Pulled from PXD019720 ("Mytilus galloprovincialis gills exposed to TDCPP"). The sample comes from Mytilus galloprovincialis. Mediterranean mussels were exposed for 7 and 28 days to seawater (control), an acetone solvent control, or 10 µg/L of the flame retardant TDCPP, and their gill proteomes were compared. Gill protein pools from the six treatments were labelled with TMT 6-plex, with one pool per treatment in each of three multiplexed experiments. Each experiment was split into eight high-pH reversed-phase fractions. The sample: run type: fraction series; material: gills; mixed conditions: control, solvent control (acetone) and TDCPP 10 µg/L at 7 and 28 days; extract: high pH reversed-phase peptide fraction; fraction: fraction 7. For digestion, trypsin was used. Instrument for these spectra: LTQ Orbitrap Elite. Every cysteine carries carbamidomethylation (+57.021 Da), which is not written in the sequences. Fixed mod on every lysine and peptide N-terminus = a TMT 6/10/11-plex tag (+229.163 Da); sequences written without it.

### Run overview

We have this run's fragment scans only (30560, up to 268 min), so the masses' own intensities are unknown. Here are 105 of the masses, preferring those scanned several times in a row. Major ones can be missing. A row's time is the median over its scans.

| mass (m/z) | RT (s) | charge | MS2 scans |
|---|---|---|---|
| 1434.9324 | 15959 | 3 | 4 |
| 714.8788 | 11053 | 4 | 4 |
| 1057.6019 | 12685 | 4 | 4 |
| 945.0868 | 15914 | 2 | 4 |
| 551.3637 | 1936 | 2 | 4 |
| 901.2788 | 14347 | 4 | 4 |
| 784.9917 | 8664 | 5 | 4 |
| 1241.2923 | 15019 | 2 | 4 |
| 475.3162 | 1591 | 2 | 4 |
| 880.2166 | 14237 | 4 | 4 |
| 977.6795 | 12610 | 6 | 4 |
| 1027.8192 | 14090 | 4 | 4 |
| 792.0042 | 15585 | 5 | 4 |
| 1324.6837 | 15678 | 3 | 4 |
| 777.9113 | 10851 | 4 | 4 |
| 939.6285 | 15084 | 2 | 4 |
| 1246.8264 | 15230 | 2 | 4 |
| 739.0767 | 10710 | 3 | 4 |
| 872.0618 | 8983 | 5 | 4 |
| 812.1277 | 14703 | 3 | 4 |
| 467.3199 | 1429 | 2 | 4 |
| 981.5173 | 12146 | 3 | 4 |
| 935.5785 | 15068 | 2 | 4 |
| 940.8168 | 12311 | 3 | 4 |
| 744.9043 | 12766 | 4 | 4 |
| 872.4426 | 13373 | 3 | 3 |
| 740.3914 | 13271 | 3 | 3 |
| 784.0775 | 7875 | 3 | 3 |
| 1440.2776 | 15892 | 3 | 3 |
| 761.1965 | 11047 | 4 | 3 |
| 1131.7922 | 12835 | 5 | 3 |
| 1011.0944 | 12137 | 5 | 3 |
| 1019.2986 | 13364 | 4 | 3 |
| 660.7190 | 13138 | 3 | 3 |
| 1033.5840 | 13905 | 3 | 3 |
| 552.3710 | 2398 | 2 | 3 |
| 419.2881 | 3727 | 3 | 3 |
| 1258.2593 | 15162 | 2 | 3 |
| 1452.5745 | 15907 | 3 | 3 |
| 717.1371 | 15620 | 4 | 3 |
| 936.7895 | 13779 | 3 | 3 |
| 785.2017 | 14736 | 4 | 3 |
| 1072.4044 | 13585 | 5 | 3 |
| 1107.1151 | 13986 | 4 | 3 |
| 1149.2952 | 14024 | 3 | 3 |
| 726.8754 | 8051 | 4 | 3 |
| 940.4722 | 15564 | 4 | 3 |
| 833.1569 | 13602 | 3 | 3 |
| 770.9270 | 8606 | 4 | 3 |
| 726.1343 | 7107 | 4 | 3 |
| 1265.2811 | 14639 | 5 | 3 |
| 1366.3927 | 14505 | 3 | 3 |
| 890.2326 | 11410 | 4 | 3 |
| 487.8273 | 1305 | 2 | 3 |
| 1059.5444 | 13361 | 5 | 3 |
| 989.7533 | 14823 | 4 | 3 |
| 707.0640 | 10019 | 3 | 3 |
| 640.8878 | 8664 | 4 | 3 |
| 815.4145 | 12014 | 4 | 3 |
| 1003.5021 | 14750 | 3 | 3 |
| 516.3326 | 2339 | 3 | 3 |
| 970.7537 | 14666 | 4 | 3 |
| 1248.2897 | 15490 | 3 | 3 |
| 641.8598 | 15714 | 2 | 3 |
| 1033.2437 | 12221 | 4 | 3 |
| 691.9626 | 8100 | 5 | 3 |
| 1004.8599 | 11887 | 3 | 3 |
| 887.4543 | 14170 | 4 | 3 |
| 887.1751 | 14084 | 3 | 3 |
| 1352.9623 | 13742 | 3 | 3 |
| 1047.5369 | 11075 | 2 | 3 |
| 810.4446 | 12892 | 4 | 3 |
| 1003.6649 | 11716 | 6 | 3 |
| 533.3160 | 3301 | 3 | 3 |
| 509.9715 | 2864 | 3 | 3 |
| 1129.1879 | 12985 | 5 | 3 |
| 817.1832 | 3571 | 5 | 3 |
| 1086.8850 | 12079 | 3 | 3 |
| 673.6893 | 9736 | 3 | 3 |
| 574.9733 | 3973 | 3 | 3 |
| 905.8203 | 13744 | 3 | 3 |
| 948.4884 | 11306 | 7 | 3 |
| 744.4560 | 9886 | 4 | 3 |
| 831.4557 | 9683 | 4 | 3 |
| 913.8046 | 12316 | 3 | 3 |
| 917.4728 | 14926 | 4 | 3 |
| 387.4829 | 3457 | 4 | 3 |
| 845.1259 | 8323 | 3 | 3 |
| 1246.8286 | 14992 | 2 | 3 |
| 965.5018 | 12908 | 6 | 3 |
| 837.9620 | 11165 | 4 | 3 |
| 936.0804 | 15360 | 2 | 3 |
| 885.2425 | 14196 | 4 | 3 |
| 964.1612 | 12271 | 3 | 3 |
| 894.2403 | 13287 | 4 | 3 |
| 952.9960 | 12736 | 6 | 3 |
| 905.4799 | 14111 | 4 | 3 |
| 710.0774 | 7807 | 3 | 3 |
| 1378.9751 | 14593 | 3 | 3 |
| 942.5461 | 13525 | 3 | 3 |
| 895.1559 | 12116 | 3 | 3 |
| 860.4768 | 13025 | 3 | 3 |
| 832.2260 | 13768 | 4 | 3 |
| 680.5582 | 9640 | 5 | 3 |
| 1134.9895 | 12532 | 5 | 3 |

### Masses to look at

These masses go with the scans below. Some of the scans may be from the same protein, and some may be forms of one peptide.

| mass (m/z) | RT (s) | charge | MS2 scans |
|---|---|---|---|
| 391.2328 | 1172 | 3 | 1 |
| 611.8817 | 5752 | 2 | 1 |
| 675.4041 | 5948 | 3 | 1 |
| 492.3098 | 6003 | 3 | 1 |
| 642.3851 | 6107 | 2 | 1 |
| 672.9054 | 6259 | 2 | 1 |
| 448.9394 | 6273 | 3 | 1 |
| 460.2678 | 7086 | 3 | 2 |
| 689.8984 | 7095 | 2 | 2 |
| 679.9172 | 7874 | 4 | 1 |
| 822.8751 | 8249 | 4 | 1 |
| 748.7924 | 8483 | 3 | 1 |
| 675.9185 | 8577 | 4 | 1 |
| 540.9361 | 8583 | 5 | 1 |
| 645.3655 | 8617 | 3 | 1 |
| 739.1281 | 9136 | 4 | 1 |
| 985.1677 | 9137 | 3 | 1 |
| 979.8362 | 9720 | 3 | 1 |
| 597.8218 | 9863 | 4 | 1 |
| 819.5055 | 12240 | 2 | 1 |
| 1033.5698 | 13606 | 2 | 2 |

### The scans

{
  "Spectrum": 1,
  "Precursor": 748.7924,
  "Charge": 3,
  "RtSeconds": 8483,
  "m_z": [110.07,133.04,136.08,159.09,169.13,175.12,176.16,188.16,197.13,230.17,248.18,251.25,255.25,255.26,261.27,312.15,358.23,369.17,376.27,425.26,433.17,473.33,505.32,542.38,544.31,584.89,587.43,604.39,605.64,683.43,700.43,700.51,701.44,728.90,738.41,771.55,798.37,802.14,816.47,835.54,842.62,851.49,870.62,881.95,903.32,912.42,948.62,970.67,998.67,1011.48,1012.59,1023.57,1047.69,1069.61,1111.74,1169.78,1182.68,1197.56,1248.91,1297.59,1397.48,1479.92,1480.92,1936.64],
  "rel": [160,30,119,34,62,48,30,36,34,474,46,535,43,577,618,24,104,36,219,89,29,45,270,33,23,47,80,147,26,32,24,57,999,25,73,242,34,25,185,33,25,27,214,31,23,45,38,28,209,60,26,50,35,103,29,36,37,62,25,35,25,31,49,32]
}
Potential peptides:
1. KLAVQLGM(+15.99)LDPVEK [secure]
Source protein: Peroxiredoxin 6, 1-Cys peroxiredoxin (MGAL_10B004040, A0A8B6FA66)
Ion assignments: 230.17 is intact tag, 312.15 is int DPV, 376.27 is y1, 433.17 is int GM(+15.99)LD, 505.32 is y2, 584.89 is b7 2+, 587.43 is b1, 604.39 is y3, 683.43 is y4-H2O, 700.51 is b2, 701.44 is y4, 728.90 is y11-NH3 2+, 771.55 is b3, 816.47 is y5, 842.62 is a4, 870.62 is b4, 998.67 is b5, 1012.59 is y7-CH4SO, 1069.61 is y8-CH4SO, 1479.92 is b10-CH4SO, 1480.92 is b10-CH4SO iso1
Likely interfering peptide: KTFLVWVNEEDHLR [z=3] - 175.12 is y1, 425.26 is y3, 798.37 is y6, 912.42 is y7, 948.62 is b4, 1011.48 is y8, 1047.69 is b5, 1197.56 is y9

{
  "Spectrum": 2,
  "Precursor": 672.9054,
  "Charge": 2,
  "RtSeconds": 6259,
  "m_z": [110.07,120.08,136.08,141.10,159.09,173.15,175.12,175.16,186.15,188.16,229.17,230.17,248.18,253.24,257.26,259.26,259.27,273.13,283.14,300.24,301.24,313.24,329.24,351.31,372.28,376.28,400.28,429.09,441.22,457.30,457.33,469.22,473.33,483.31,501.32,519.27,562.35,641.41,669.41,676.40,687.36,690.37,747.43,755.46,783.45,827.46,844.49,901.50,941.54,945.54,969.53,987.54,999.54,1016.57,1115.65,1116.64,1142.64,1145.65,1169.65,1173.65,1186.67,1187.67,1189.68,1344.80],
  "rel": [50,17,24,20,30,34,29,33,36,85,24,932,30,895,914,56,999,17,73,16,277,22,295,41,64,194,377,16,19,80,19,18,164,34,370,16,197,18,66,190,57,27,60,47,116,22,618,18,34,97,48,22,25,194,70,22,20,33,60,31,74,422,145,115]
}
Potential peptides:
1. VATPANWK [secure]
Source protein: Peroxiredoxin 6, 1-Cys peroxiredoxin (MGAL_10B004040, A0A8B6FA66)
Ion assignments: 159.09 is W immonium, 230.17 is intact tag, 283.14 is int PAN, 301.24 is a1, 329.24 is b1, 372.28 is a2, 376.28 is y1, 400.28 is b2, 469.22 is int PANW, 473.33 is a3, 483.31 is b3-H2O, 501.32 is b3, 562.35 is y2, 641.41 is a5, 669.41 is b5, 676.40 is y3, 747.43 is y4, 755.46 is a6, 783.45 is b6, 827.46 is y5-NH3, 844.49 is y5, 941.54 is a7, 945.54 is y6, 969.53 is b7, 999.54 is y7-NH3, 1016.57 is y7, 1344.80 is precursor

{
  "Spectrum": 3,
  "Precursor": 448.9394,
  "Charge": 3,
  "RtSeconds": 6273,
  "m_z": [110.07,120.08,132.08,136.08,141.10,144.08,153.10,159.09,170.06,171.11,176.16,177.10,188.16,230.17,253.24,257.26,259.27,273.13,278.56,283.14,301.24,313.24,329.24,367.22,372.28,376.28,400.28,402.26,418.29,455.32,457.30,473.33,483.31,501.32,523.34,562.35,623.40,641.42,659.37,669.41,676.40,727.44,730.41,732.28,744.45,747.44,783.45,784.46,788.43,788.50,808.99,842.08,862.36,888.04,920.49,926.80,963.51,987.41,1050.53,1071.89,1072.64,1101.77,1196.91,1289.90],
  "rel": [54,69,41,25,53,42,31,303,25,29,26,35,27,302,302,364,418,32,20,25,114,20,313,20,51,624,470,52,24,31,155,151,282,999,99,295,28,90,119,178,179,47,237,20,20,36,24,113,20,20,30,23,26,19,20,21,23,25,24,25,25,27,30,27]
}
Same neutral mass as scan 2, at another charge and at about the same time. Recurring here: that scan's b2, b3, b5, b6, y1, y2, y3 and y4.
Potential peptides:
1. VATPANWK [secure]
Source protein: Peroxiredoxin 6, 1-Cys peroxiredoxin (MGAL_10B004040, A0A8B6FA66)
Ion assignments: 159.09 is W immonium, 230.17 is intact tag, 283.14 is int PAN, 301.24 is a1, 329.24 is b1, 372.28 is a2, 376.28 is y1, 400.28 is b2, 473.33 is a3, 483.31 is b3-H2O, 501.32 is b3, 562.35 is y2, 641.42 is a5, 659.37 is y3-NH3, 669.41 is b5, 676.40 is y3, 730.41 is y4-NH3, 747.44 is y4, 783.45 is b6

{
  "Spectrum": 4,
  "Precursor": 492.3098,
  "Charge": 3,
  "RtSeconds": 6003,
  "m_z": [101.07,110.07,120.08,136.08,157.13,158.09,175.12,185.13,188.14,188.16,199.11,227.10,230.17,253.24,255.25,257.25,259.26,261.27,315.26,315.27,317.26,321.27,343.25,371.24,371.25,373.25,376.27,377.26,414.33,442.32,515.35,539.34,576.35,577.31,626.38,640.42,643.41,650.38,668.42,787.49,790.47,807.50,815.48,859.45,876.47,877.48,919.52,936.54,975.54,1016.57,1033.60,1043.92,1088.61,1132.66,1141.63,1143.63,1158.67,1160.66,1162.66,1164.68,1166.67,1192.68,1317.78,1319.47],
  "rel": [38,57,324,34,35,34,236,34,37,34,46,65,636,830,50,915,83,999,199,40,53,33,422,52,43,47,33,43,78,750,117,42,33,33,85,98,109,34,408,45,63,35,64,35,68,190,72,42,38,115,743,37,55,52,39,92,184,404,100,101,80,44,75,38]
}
Potential peptides:
1. LVPEFQKR [secure]
Source protein: Peroxiredoxin 6, 1-Cys peroxiredoxin (MGAL_10B004040, A0A8B6FA66)
Ion assignments: 101.07 is Q immonium, 120.08 is F immonium, 158.09 is y1-NH3, 175.12 is y1, 230.17 is intact tag, 315.26 is a1, 343.25 is b1, 414.33 is a2, 442.32 is b2, 515.35 is y2-NH3, 640.42 is a4, 643.41 is y3-NH3, 668.42 is b4, 787.49 is a5, 790.47 is y4-NH3, 807.50 is y4, 815.48 is b5, 919.52 is y5-NH3, 936.54 is y5, 1016.57 is y6-NH3, 1033.60 is y6, 1132.66 is y7

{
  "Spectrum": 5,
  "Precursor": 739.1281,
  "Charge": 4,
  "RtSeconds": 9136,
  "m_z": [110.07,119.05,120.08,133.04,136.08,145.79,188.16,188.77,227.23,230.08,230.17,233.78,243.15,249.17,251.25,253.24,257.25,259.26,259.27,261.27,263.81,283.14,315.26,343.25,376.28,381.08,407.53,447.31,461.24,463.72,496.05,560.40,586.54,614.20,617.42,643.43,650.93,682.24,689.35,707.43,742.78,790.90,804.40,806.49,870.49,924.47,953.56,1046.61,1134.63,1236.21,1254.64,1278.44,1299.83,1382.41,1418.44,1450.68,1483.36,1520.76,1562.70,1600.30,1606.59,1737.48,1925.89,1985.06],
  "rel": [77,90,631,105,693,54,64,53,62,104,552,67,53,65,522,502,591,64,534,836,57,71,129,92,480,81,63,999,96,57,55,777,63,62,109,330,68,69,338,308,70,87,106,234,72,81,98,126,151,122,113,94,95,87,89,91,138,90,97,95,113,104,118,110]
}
Potential peptides:
1. ACLDKPSCESVACFYM(+15.99)LAK [probable]
Source protein: Uncharacterized protein (MGAL_10B004155, A0A8B6H9Y8)
Ion assignments: 120.08 is F immonium, 133.04 is C(cam) immonium, 136.08 is Y immonium, 230.17 is intact tag, 376.28 is y1, 447.31 is y2, 461.24 is b2, 560.40 is y3, 643.43 is y4-CH4SO, 689.35 is b4, 707.43 is y4, 806.49 is y5-CH4SO, 870.49 is y5, 953.56 is y6-CH4SO, 1046.61 is b5

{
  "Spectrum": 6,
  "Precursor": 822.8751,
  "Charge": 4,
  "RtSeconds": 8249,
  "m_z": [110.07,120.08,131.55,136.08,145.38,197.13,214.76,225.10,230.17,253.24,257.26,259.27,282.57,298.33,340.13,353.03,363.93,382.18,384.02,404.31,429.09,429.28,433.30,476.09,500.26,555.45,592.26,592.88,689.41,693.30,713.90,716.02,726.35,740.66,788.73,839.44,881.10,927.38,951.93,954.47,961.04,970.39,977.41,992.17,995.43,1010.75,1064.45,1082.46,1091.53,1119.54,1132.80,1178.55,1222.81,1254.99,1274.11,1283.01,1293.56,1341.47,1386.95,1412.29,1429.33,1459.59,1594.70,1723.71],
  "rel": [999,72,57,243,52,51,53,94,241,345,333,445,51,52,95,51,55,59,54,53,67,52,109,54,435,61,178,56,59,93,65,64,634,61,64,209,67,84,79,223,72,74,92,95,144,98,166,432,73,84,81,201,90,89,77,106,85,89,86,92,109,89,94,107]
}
Potential peptides:
1. SCDTGASSSHYAFYAYLSHDLPEPGGNR [probable]
Source protein: Putative C1q domain containing protein MgC1q47 (MgC1q47, F0V484)
Ion assignments: 110.07 is H immonium, 120.08 is F immonium, 136.08 is Y immonium, 225.10 is int SH, 230.17 is intact tag, 340.13 is int SHD, 382.18 is int YAF, 500.26 is y5, 592.26 is b3, 693.30 is b4, 726.35 is y7, 839.44 is y8, 954.47 is y9, 977.41 is b8-H2O, 995.43 is b8, 1064.45 is b9-H2O, 1082.46 is b9, 1091.53 is y10, 1178.55 is y11

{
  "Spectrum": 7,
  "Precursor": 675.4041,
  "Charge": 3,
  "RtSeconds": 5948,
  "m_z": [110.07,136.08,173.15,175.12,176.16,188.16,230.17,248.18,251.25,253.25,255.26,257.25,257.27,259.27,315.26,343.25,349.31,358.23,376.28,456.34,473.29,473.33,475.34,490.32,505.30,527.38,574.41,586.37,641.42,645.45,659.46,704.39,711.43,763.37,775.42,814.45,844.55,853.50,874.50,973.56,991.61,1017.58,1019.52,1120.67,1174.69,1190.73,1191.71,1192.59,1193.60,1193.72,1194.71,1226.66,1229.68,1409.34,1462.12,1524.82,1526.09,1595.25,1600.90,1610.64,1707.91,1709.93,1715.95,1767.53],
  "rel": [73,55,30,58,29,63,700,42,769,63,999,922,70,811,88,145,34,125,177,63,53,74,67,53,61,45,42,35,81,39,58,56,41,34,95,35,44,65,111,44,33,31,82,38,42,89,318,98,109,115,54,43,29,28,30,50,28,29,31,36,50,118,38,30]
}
Potential peptides:
1. LIANPDKTSSYK [probable]
Source protein: Glutamate carboxypeptidase 2 (MGAL_10B071643, A0A8B6F005)
Ion assignments: 136.08 is Y immonium, 230.17 is intact tag, 315.26 is a1, 343.25 is b1, 376.28 is y1, 456.34 is b2, 527.38 is b3, 641.42 is b4, 814.45 is y5, 853.50 is b6, 1193.72 is b7-NH3

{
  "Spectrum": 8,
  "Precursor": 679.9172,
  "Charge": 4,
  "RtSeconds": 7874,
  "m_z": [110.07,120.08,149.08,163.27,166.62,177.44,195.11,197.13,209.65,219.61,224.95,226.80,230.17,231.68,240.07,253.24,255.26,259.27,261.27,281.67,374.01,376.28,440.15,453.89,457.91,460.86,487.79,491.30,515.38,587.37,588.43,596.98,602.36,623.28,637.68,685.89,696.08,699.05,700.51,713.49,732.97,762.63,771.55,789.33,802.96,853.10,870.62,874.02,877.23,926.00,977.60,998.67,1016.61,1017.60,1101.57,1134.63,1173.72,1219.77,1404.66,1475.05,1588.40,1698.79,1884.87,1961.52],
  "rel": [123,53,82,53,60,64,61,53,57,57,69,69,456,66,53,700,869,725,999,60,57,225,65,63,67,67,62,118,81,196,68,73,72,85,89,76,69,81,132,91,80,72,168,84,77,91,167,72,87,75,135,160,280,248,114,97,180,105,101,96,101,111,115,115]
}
Against scan 1, this peptide measures about 472.28 Da heavier. Shared peaks include that scan's b2, b3, b4, b5 and y1. Moved by the same mass: scan 1's y2 to 977.60 (y4 here), y4 to 1173.72 (y6 here).
Potential peptides:
1. KLAVQLGM(+15.99)LDPVEKDK [secure]
Source protein: Peroxiredoxin 6, 1-Cys peroxiredoxin (MGAL_10B004040, A0A8B6FA66)
Ion assignments: 230.17 is intact tag, 376.28 is y1, 491.30 is y2, 587.37 is y6 2+, 700.51 is b2, 771.55 is b3, 870.62 is b4, 977.60 is y4, 998.67 is b5, 1173.72 is y6

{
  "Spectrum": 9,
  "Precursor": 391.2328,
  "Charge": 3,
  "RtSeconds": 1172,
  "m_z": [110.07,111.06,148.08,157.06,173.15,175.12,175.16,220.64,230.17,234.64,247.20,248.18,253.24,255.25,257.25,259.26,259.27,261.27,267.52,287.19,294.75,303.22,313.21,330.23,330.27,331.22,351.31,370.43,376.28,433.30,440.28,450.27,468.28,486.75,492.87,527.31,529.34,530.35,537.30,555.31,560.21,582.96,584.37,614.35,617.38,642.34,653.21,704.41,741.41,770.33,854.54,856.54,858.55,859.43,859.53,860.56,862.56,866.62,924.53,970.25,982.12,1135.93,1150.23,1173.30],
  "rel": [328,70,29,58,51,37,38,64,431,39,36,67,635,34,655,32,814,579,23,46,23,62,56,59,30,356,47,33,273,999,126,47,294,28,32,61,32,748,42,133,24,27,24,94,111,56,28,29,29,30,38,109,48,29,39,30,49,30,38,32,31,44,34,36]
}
Potential peptides:
1. THSSPGK [secure]
Source protein: Putative C1q domain containing protein MgC1q47 (MgC1q47, F0V484)
Ion assignments: 110.07 is H immonium, 230.17 is intact tag, 234.64 is b2 2+, 303.22 is a1, 331.22 is b1, 376.28 is y1, 433.30 is y2, 440.28 is a2, 450.27 is b2-H2O, 468.28 is b2, 527.31 is a3, 530.35 is y3, 537.30 is b3-H2O, 555.31 is b3, 614.35 is a4, 617.38 is y4, 642.34 is b4, 704.41 is y5

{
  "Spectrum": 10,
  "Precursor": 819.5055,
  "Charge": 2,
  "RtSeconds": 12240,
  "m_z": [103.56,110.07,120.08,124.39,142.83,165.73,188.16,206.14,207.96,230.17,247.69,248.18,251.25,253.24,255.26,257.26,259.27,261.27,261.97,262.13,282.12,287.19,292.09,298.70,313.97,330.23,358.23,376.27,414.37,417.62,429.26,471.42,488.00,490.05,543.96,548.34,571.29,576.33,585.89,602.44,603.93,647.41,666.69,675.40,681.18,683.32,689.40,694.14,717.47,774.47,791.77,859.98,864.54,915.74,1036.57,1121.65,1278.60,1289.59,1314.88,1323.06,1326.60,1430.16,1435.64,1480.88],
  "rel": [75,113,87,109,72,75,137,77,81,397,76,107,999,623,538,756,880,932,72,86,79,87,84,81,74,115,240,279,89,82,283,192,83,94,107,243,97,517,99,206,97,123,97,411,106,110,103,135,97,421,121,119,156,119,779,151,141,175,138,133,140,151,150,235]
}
Potential peptides:
1. GAAFVVFDIIK [secure]
Source protein: ATP-binding cassette, subfamily B (MDR/TAP), member 1 (MGAL_10B000800, A0A8B6DW57)
Ion assignments: 120.08 is F immonium, 230.17 is intact tag, 287.19 is b1, 330.23 is a2, 358.23 is b2, 376.27 is y1, 429.26 is b3, 548.34 is a4, 576.33 is b4, 602.44 is y3, 647.41 is a5, 675.40 is b5, 717.47 is y4, 774.47 is b6, 864.54 is y5, 1036.57 is b8

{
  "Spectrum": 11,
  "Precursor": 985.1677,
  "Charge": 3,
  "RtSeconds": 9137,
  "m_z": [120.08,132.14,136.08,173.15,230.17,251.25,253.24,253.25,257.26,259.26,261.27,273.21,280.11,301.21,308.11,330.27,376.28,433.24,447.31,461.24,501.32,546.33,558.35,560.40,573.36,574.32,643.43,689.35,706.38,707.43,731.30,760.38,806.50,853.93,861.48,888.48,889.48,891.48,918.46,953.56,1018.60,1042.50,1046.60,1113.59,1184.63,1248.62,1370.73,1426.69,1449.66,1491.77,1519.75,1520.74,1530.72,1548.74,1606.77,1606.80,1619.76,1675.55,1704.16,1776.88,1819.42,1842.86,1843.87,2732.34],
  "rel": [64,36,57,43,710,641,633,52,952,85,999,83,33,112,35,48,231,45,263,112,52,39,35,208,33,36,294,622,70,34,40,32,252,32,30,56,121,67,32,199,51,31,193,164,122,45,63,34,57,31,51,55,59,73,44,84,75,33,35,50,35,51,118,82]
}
The same neutral mass as scan 5, at another charge and at about the same time. Recurring here: scan 5's b2, b4, b5, y1, y2, y3 and y4.
Potential peptides:
1. ACLDKPSCESVACFYM(+15.99)LAK [secure]
Source protein: Uncharacterized protein (MGAL_10B004155, A0A8B6H9Y8)
Ion assignments: 120.08 is F immonium, 136.08 is Y immonium, 230.17 is intact tag, 273.21 is a1, 301.21 is b1, 376.28 is y1, 433.24 is a2, 447.31 is y2, 461.24 is b2, 546.33 is a3, 560.40 is y3, 574.32 is b3, 643.43 is y4-CH4SO, 689.35 is b4, 707.43 is y4, 760.38 is b9 2+, 806.50 is y5-CH4SO, 953.56 is y6-CH4SO, 1042.50 is b14 2+, 1046.60 is b5, 1113.59 is y7-CH4SO, 1184.63 is y8-CH4SO, 1248.62 is y8, 1370.73 is y10-CH4SO, 1491.77 is a9, 1519.75 is b9, 1520.74 is b9 iso1, 1606.80 is b10

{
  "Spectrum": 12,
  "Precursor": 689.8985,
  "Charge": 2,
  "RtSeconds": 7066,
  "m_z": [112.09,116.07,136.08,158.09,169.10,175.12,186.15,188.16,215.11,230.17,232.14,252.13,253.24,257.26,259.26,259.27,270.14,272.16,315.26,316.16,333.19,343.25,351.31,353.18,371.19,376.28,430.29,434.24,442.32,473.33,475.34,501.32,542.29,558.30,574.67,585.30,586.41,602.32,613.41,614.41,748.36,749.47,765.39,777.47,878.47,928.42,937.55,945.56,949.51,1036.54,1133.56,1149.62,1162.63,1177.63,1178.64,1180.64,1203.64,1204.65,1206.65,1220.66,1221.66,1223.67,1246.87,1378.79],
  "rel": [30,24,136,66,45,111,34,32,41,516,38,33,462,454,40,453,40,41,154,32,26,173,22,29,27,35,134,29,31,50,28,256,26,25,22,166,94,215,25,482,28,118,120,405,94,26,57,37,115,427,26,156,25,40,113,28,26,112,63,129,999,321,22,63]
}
Potential peptides:
1. LSALYPATTGR [secure]
Source protein: Peroxiredoxin 6, 1-Cys peroxiredoxin (MGAL_10B004040, A0A8B6FA66)
Ion assignments: 112.09 is R-NH3 immonium, 136.08 is Y immonium, 158.09 is y1-NH3, 169.10 is int PA, 175.12 is y1, 215.11 is y2-NH3, 230.17 is intact tag, 232.14 is y2, 252.13 is int PAT-H2O, 270.14 is int PAT, 272.16 is int SAL, 315.26 is a1, 316.16 is y3-NH3, 333.19 is y3, 343.25 is b1, 371.19 is int PATT, 430.29 is b2, 434.24 is y4, 473.33 is a3, 501.32 is b3, 585.30 is y6-NH3, 586.41 is a4, 602.32 is y6, 614.41 is b4, 748.36 is y7-NH3, 749.47 is a5, 765.39 is y7, 777.47 is b5, 878.47 is y8, 945.56 is b7, 949.51 is y9, 1036.54 is y10, 1378.79 is precursor

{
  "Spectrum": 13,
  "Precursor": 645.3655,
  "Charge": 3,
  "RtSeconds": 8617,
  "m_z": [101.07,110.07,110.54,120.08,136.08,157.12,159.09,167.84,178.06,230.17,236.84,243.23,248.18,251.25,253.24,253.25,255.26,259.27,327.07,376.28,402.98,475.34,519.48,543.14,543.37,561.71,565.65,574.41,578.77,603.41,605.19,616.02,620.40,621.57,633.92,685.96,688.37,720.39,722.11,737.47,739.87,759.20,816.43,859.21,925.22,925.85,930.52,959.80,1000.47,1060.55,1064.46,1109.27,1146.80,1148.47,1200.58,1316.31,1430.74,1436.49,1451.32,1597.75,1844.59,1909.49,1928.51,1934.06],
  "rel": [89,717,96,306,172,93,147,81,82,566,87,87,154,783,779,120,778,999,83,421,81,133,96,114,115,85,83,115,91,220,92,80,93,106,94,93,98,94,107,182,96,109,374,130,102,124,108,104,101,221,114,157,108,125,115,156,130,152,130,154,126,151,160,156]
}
Potential peptides:
1. VTEEQIMHYVVK [secure]
Source protein: Bag6 BAG-similar domain-containing protein (MGAL_10B012304, A0A8B6BRW4)
Ion assignments: 101.07 is Q immonium, 110.07 is H immonium, 136.08 is Y immonium, 230.17 is intact tag, 376.28 is y1, 475.34 is y2, 574.41 is y3, 688.37 is b4, 737.47 is y4, 816.43 is b5, 1060.55 is b7

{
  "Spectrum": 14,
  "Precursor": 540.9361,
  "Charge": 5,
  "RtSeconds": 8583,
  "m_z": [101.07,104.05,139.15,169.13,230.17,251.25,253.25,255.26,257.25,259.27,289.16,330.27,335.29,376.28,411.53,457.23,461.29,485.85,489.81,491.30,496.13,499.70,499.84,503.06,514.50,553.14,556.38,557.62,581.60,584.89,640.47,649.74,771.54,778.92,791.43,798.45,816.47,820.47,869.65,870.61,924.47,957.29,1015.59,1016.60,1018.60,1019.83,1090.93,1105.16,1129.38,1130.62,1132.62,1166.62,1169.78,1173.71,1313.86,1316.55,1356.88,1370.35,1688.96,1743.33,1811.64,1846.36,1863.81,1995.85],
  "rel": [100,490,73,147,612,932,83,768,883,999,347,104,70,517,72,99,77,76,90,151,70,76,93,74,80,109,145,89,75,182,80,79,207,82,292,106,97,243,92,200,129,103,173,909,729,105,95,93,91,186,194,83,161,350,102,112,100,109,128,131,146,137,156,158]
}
Relative to scan 8, this peptide measures about 16.00 Da lighter. The peaks in common include that scan's b3, b4, y1, y2 and y6.
Potential peptides:
1. KLAVQLGMLDPVEKDK [secure]
Source protein: Peroxiredoxin 6, 1-Cys peroxiredoxin (MGAL_10B004040, A0A8B6FA66)
Ion assignments: 101.07 is Q immonium, 104.05 is M immonium, 230.17 is intact tag, 376.28 is y1, 491.30 is y2, 499.84 is b5 2+, 556.38 is b6 2+, 584.89 is b7 2+, 771.54 is b3, 870.61 is b4, 1173.71 is y6

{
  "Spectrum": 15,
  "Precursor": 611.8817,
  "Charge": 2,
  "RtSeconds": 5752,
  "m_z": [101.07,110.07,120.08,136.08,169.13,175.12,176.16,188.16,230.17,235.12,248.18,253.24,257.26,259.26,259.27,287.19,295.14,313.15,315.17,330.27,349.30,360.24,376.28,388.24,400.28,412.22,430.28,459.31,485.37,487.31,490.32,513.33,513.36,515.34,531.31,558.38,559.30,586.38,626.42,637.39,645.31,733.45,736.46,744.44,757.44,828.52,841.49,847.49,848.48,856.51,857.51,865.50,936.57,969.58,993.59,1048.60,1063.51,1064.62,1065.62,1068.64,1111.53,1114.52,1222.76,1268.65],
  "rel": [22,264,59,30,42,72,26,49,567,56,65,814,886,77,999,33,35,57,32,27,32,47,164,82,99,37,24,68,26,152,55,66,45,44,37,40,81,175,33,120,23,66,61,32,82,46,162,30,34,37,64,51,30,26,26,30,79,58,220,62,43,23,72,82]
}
Potential peptides:
1. GTVVFNK [secure]
Source protein: Switch-associated protein 70 (MGAL_10B033165, A0A8B6E4K1)
Ion assignments: 120.08 is F immonium, 230.17 is intact tag, 287.19 is b1, 360.24 is a2, 376.28 is y1, 388.24 is b2, 459.31 is a3, 487.31 is b3, 490.32 is y2, 558.38 is a4, 586.38 is b4, 637.39 is y3, 733.45 is b5, 736.46 is y4, 847.49 is b6, 936.57 is y6, 1222.76 is precursor

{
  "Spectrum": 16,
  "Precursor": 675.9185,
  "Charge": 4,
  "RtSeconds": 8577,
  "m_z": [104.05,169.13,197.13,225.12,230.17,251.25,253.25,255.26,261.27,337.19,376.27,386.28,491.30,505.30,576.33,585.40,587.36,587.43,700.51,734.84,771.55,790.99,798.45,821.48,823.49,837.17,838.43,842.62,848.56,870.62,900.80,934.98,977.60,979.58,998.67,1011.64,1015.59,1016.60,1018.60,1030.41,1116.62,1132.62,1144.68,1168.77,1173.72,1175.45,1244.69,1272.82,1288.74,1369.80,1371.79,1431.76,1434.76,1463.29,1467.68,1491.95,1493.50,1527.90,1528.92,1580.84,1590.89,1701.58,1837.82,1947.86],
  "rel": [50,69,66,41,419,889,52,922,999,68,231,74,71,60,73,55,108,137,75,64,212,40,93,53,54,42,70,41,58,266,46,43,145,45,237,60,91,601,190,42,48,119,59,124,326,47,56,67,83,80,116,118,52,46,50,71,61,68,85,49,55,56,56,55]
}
Same neutral mass as scan 14, in a different charge state and at about the same time. Shared peaks include that scan's b3, b4, y1, y2 and y6.
Potential peptides:
1. KLAVQLGMLDPVEKDK [secure]
Source protein: Peroxiredoxin 6, 1-Cys peroxiredoxin (MGAL_10B004040, A0A8B6FA66)
Ion assignments: 104.05 is M immonium, 230.17 is intact tag, 376.27 is y1, 386.28 is b3 2+, 491.30 is y2, 587.36 is y6 2+, 587.43 is b1, 700.51 is b2, 771.55 is b3, 798.45 is int PVEKD, 842.62 is a4, 848.56 is y3, 870.62 is b4, 977.60 is y4, 998.67 is b5, 1168.77 is b7, 1173.72 is y6, 1288.74 is y7, 1527.90 is b10

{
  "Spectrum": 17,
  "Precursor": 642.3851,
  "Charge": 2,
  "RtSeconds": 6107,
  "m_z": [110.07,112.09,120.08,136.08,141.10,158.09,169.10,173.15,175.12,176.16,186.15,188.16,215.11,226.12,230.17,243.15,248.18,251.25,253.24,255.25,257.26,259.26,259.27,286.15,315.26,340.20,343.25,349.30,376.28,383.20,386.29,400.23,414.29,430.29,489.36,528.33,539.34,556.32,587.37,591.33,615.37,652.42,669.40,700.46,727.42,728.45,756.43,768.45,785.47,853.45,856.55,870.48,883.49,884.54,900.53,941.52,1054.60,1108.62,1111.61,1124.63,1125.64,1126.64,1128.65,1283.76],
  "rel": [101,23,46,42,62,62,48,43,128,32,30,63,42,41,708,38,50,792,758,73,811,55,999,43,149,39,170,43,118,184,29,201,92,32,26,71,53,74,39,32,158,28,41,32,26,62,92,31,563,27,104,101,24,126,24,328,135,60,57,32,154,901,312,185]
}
Potential peptides:
1. LANSLGVPAGR [secure]
Source protein: Protocadherin Fat 4 (MGAL_10B050667, A0A8B6C553)
Ion assignments: 112.09 is R-NH3 immonium, 158.09 is y1-NH3, 175.12 is y1, 215.11 is y2-NH3, 226.12 is int PAG, 230.17 is intact tag, 286.15 is y3-NH3, 315.26 is a1, 343.25 is b1, 383.20 is y4-NH3, 386.29 is a2, 400.23 is y4, 414.29 is b2, 528.33 is b3, 556.32 is y6, 587.37 is a4, 615.37 is b4, 669.40 is y7, 700.46 is a5, 728.45 is b5, 756.43 is y8, 768.45 is b6-NH3, 785.47 is b6, 853.45 is y9-NH3, 856.55 is a7, 870.48 is y9, 884.54 is b7, 941.52 is y10, 1283.76 is precursor

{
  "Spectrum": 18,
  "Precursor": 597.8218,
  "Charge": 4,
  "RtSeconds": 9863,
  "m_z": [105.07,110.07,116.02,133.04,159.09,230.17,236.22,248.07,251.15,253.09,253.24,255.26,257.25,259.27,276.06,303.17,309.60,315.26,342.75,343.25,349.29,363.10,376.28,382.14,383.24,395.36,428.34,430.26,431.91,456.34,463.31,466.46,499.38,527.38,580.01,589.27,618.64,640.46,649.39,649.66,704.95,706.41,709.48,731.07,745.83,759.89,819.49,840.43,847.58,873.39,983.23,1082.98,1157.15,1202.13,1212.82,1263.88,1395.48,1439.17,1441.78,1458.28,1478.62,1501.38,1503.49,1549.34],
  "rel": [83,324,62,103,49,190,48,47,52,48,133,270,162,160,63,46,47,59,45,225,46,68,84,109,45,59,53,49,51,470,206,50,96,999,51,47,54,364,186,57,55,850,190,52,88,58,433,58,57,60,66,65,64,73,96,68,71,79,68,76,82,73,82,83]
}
Potential peptides:
1. LIALSCDSVEDHLGWSK [secure]
Source protein: Peroxiredoxin 6, 1-Cys peroxiredoxin (MGAL_10B004040, A0A8B6FA66)
Ion assignments: 110.07 is H immonium, 133.04 is C(cam) immonium, 159.09 is W immonium, 230.17 is intact tag, 248.07 is int SC, 251.15 is int HL, 253.09 is int DH, 276.06 is int CD, 315.26 is a1, 343.25 is b1, 363.10 is int SCD, 376.28 is y1, 382.14 is int EDH, 428.34 is a2, 456.34 is b2, 463.31 is y2, 499.38 is a3, 527.38 is b3, 640.46 is b4, 649.39 is y3, 706.41 is y4, 709.48 is b5-H2O, 819.49 is y5

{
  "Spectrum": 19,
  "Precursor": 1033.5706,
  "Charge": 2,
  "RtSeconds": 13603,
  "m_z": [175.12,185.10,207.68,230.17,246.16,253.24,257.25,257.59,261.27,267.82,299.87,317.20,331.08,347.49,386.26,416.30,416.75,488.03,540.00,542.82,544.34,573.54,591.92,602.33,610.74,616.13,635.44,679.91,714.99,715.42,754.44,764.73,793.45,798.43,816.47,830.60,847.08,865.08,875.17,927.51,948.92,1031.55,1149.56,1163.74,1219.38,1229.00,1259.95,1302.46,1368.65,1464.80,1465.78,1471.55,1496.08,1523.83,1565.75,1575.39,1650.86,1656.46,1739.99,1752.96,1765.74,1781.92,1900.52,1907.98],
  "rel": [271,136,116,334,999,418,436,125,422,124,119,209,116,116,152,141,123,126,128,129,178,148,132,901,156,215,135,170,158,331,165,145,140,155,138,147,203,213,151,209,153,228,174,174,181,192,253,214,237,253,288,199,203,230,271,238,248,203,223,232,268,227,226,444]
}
Potential peptides:
1. SVADITQSLFTLTVDAR [secure]
Source protein: Protocadherin Fat 4 (MGAL_10B050667, A0A8B6C553)
Ion assignments: 175.12 is y1, 230.17 is intact tag, 246.16 is y2, 317.20 is b1, 602.33 is b4, 715.42 is b5, 816.47 is b6, 927.51 is b7-NH3, 1031.55 is b8, 1464.80 is y13, 1650.86 is y15

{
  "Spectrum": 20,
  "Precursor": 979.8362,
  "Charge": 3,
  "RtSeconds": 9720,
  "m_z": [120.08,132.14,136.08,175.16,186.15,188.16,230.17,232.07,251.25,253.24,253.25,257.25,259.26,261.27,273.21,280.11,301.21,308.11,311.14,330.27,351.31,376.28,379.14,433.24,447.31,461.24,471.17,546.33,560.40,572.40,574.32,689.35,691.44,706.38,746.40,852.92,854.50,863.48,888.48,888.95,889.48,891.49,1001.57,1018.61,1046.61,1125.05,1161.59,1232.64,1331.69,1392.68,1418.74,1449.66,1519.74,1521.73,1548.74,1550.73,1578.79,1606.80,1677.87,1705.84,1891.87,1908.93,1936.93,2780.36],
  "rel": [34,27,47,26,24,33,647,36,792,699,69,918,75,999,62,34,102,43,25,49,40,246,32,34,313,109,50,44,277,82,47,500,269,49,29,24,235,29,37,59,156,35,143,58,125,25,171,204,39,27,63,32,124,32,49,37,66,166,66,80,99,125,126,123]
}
Relative to scan 11, the neutral mass is about 15.99 Da lighter. Recurring here: scan 11's b2, b3, b4, b5, b10, y1, y2 and y3. Shifted by that mass: scan 11's y4 to 691.44, y8 to 1232.64.
Potential peptides:
1. ACLDKPSCESVACFYMLAK [secure]
Source protein: Uncharacterized protein (MGAL_10B004155, A0A8B6H9Y8)
Ion assignments: 120.08 is F immonium, 136.08 is Y immonium, 230.17 is intact tag, 273.21 is a1, 301.21 is b1, 376.28 is y1, 379.14 is int ACF, 433.24 is a2, 447.31 is y2, 461.24 is b2, 471.17 is int CFY, 546.33 is a3, 560.40 is y3, 574.32 is b3, 689.35 is b4, 691.44 is y4, 746.40 is int CLDK, 854.50 is y5, 888.95 is b12 2+, 1001.57 is y6, 1018.61 is a5, 1046.61 is b5, 1161.59 is y7, 1232.64 is y8, 1418.74 is y10, 1606.80 is b10, 1908.93 is a13, 1936.93 is b13

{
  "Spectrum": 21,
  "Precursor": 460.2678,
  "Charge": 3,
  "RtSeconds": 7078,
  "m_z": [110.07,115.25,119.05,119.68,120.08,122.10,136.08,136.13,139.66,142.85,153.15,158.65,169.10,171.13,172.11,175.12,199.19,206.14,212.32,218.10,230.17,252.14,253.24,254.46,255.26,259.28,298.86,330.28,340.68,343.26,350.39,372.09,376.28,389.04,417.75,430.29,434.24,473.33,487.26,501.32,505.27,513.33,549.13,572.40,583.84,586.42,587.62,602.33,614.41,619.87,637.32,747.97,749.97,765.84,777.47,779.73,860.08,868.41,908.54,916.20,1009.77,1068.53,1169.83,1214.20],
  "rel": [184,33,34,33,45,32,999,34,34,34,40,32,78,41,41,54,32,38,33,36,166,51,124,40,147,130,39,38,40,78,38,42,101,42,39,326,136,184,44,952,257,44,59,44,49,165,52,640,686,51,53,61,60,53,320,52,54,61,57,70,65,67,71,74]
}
Same neutral mass as scan 12, in a different charge state and at about the same time. Recurring here: that scan's b1, b2, b3, b4, b5, y1, y4 and y6.
Potential peptides:
1. LSALYPATTGR [secure]
Source protein: Peroxiredoxin 6, 1-Cys peroxiredoxin (MGAL_10B004040, A0A8B6FA66)
Ion assignments: 136.08 is Y immonium, 169.10 is int PA, 175.12 is y1, 230.17 is intact tag, 343.26 is b1, 430.29 is b2, 434.24 is y4, 473.33 is a3, 487.26 is y5-H2O, 501.32 is b3, 505.27 is y5, 586.42 is a4, 602.33 is y6, 614.41 is b4, 777.47 is b5

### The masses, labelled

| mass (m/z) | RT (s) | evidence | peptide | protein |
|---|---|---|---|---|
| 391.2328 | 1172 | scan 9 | THSSPGK | MgC1q47 |
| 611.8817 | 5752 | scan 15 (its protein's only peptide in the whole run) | GTVVFNK | Switch-associated protein 70 (A0A8B6E4K1) (rests on one peptide) |
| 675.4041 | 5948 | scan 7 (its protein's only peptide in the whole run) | LIANPDKTSSYK | Glutamate carboxypeptidase 2 (A0A8B6F005) (rests on one peptide) |
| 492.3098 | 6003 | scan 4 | LVPEFQKR | Peroxiredoxin 6, 1-Cys peroxiredoxin (A0A8B6FA66) |
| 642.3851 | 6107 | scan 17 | LANSLGVPAGR | Protocadherin Fat 4 (A0A8B6C553) |
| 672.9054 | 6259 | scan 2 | VATPANWK | Peroxiredoxin 6, 1-Cys peroxiredoxin (A0A8B6FA66) |
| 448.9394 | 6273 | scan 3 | VATPANWK | Peroxiredoxin 6, 1-Cys peroxiredoxin (A0A8B6FA66) |
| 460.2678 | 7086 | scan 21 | LSALYPATTGR | Peroxiredoxin 6, 1-Cys peroxiredoxin (A0A8B6FA66) |
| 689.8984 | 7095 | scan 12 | LSALYPATTGR | Peroxiredoxin 6, 1-Cys peroxiredoxin (A0A8B6FA66) |
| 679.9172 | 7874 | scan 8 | KLAVQLGM(+15.99)LDPVEKDK | Peroxiredoxin 6, 1-Cys peroxiredoxin (A0A8B6FA66) |
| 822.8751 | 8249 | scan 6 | SCDTGASSSHYAFYAYLSHDLPEPGGNR | MgC1q47 |
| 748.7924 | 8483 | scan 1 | KLAVQLGM(+15.99)LDPVEK | Peroxiredoxin 6, 1-Cys peroxiredoxin (A0A8B6FA66) |
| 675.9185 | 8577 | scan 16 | KLAVQLGMLDPVEKDK | Peroxiredoxin 6, 1-Cys peroxiredoxin (A0A8B6FA66) |
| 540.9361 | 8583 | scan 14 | KLAVQLGMLDPVEKDK | Peroxiredoxin 6, 1-Cys peroxiredoxin (A0A8B6FA66) |
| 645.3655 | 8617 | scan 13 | VTEEQIMHYVVK | Bag6 BAG-similar domain-containing protein (A0A8B6BRW4) |
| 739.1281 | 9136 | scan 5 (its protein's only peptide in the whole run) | ACLDKPSCESVACFYM(+15.99)LAK | Uncharacterized protein (A0A8B6H9Y8) (rests on one peptide) |
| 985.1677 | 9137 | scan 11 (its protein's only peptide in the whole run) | ACLDKPSCESVACFYM(+15.99)LAK | Uncharacterized protein (A0A8B6H9Y8) (rests on one peptide) |
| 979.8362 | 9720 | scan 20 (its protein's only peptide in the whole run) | ACLDKPSCESVACFYMLAK | Uncharacterized protein (A0A8B6H9Y8) (rests on one peptide) |
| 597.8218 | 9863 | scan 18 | LIALSCDSVEDHLGWSK | Peroxiredoxin 6, 1-Cys peroxiredoxin (A0A8B6FA66) |
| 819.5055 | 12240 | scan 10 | GAAFVVFDIIK | ATP-binding cassette, subfamily B (MDR/TAP), member 1 (A0A8B6DW57) |
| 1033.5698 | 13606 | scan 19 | SVADITQSLFTLTVDAR | Protocadherin Fat 4 (A0A8B6C553) |

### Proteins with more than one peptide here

- Scans 1, 2, 3, 4, 8, 12, 14, 16, 18 and 21: 6 peptides of Peroxiredoxin 6, 1-Cys peroxiredoxin (MGAL_10B004040, A0A8B6FA66). These scans cover residues 63-70, 74-90, 113-128, 149-159 and 179-186 of its 227 residues.
- Scans 6 and 9: 2 peptides of Putative C1q domain containing protein MgC1q47 (MgC1q47, F0V484). These scans cover residues 43-70 and 155-161 of its 180 residues.
- Scans 17 and 19: 2 peptides of Protocadherin Fat 4 (MGAL_10B050667, A0A8B6C553). These scans cover residues 535-551 and 1455-1465 of its 2999 residues.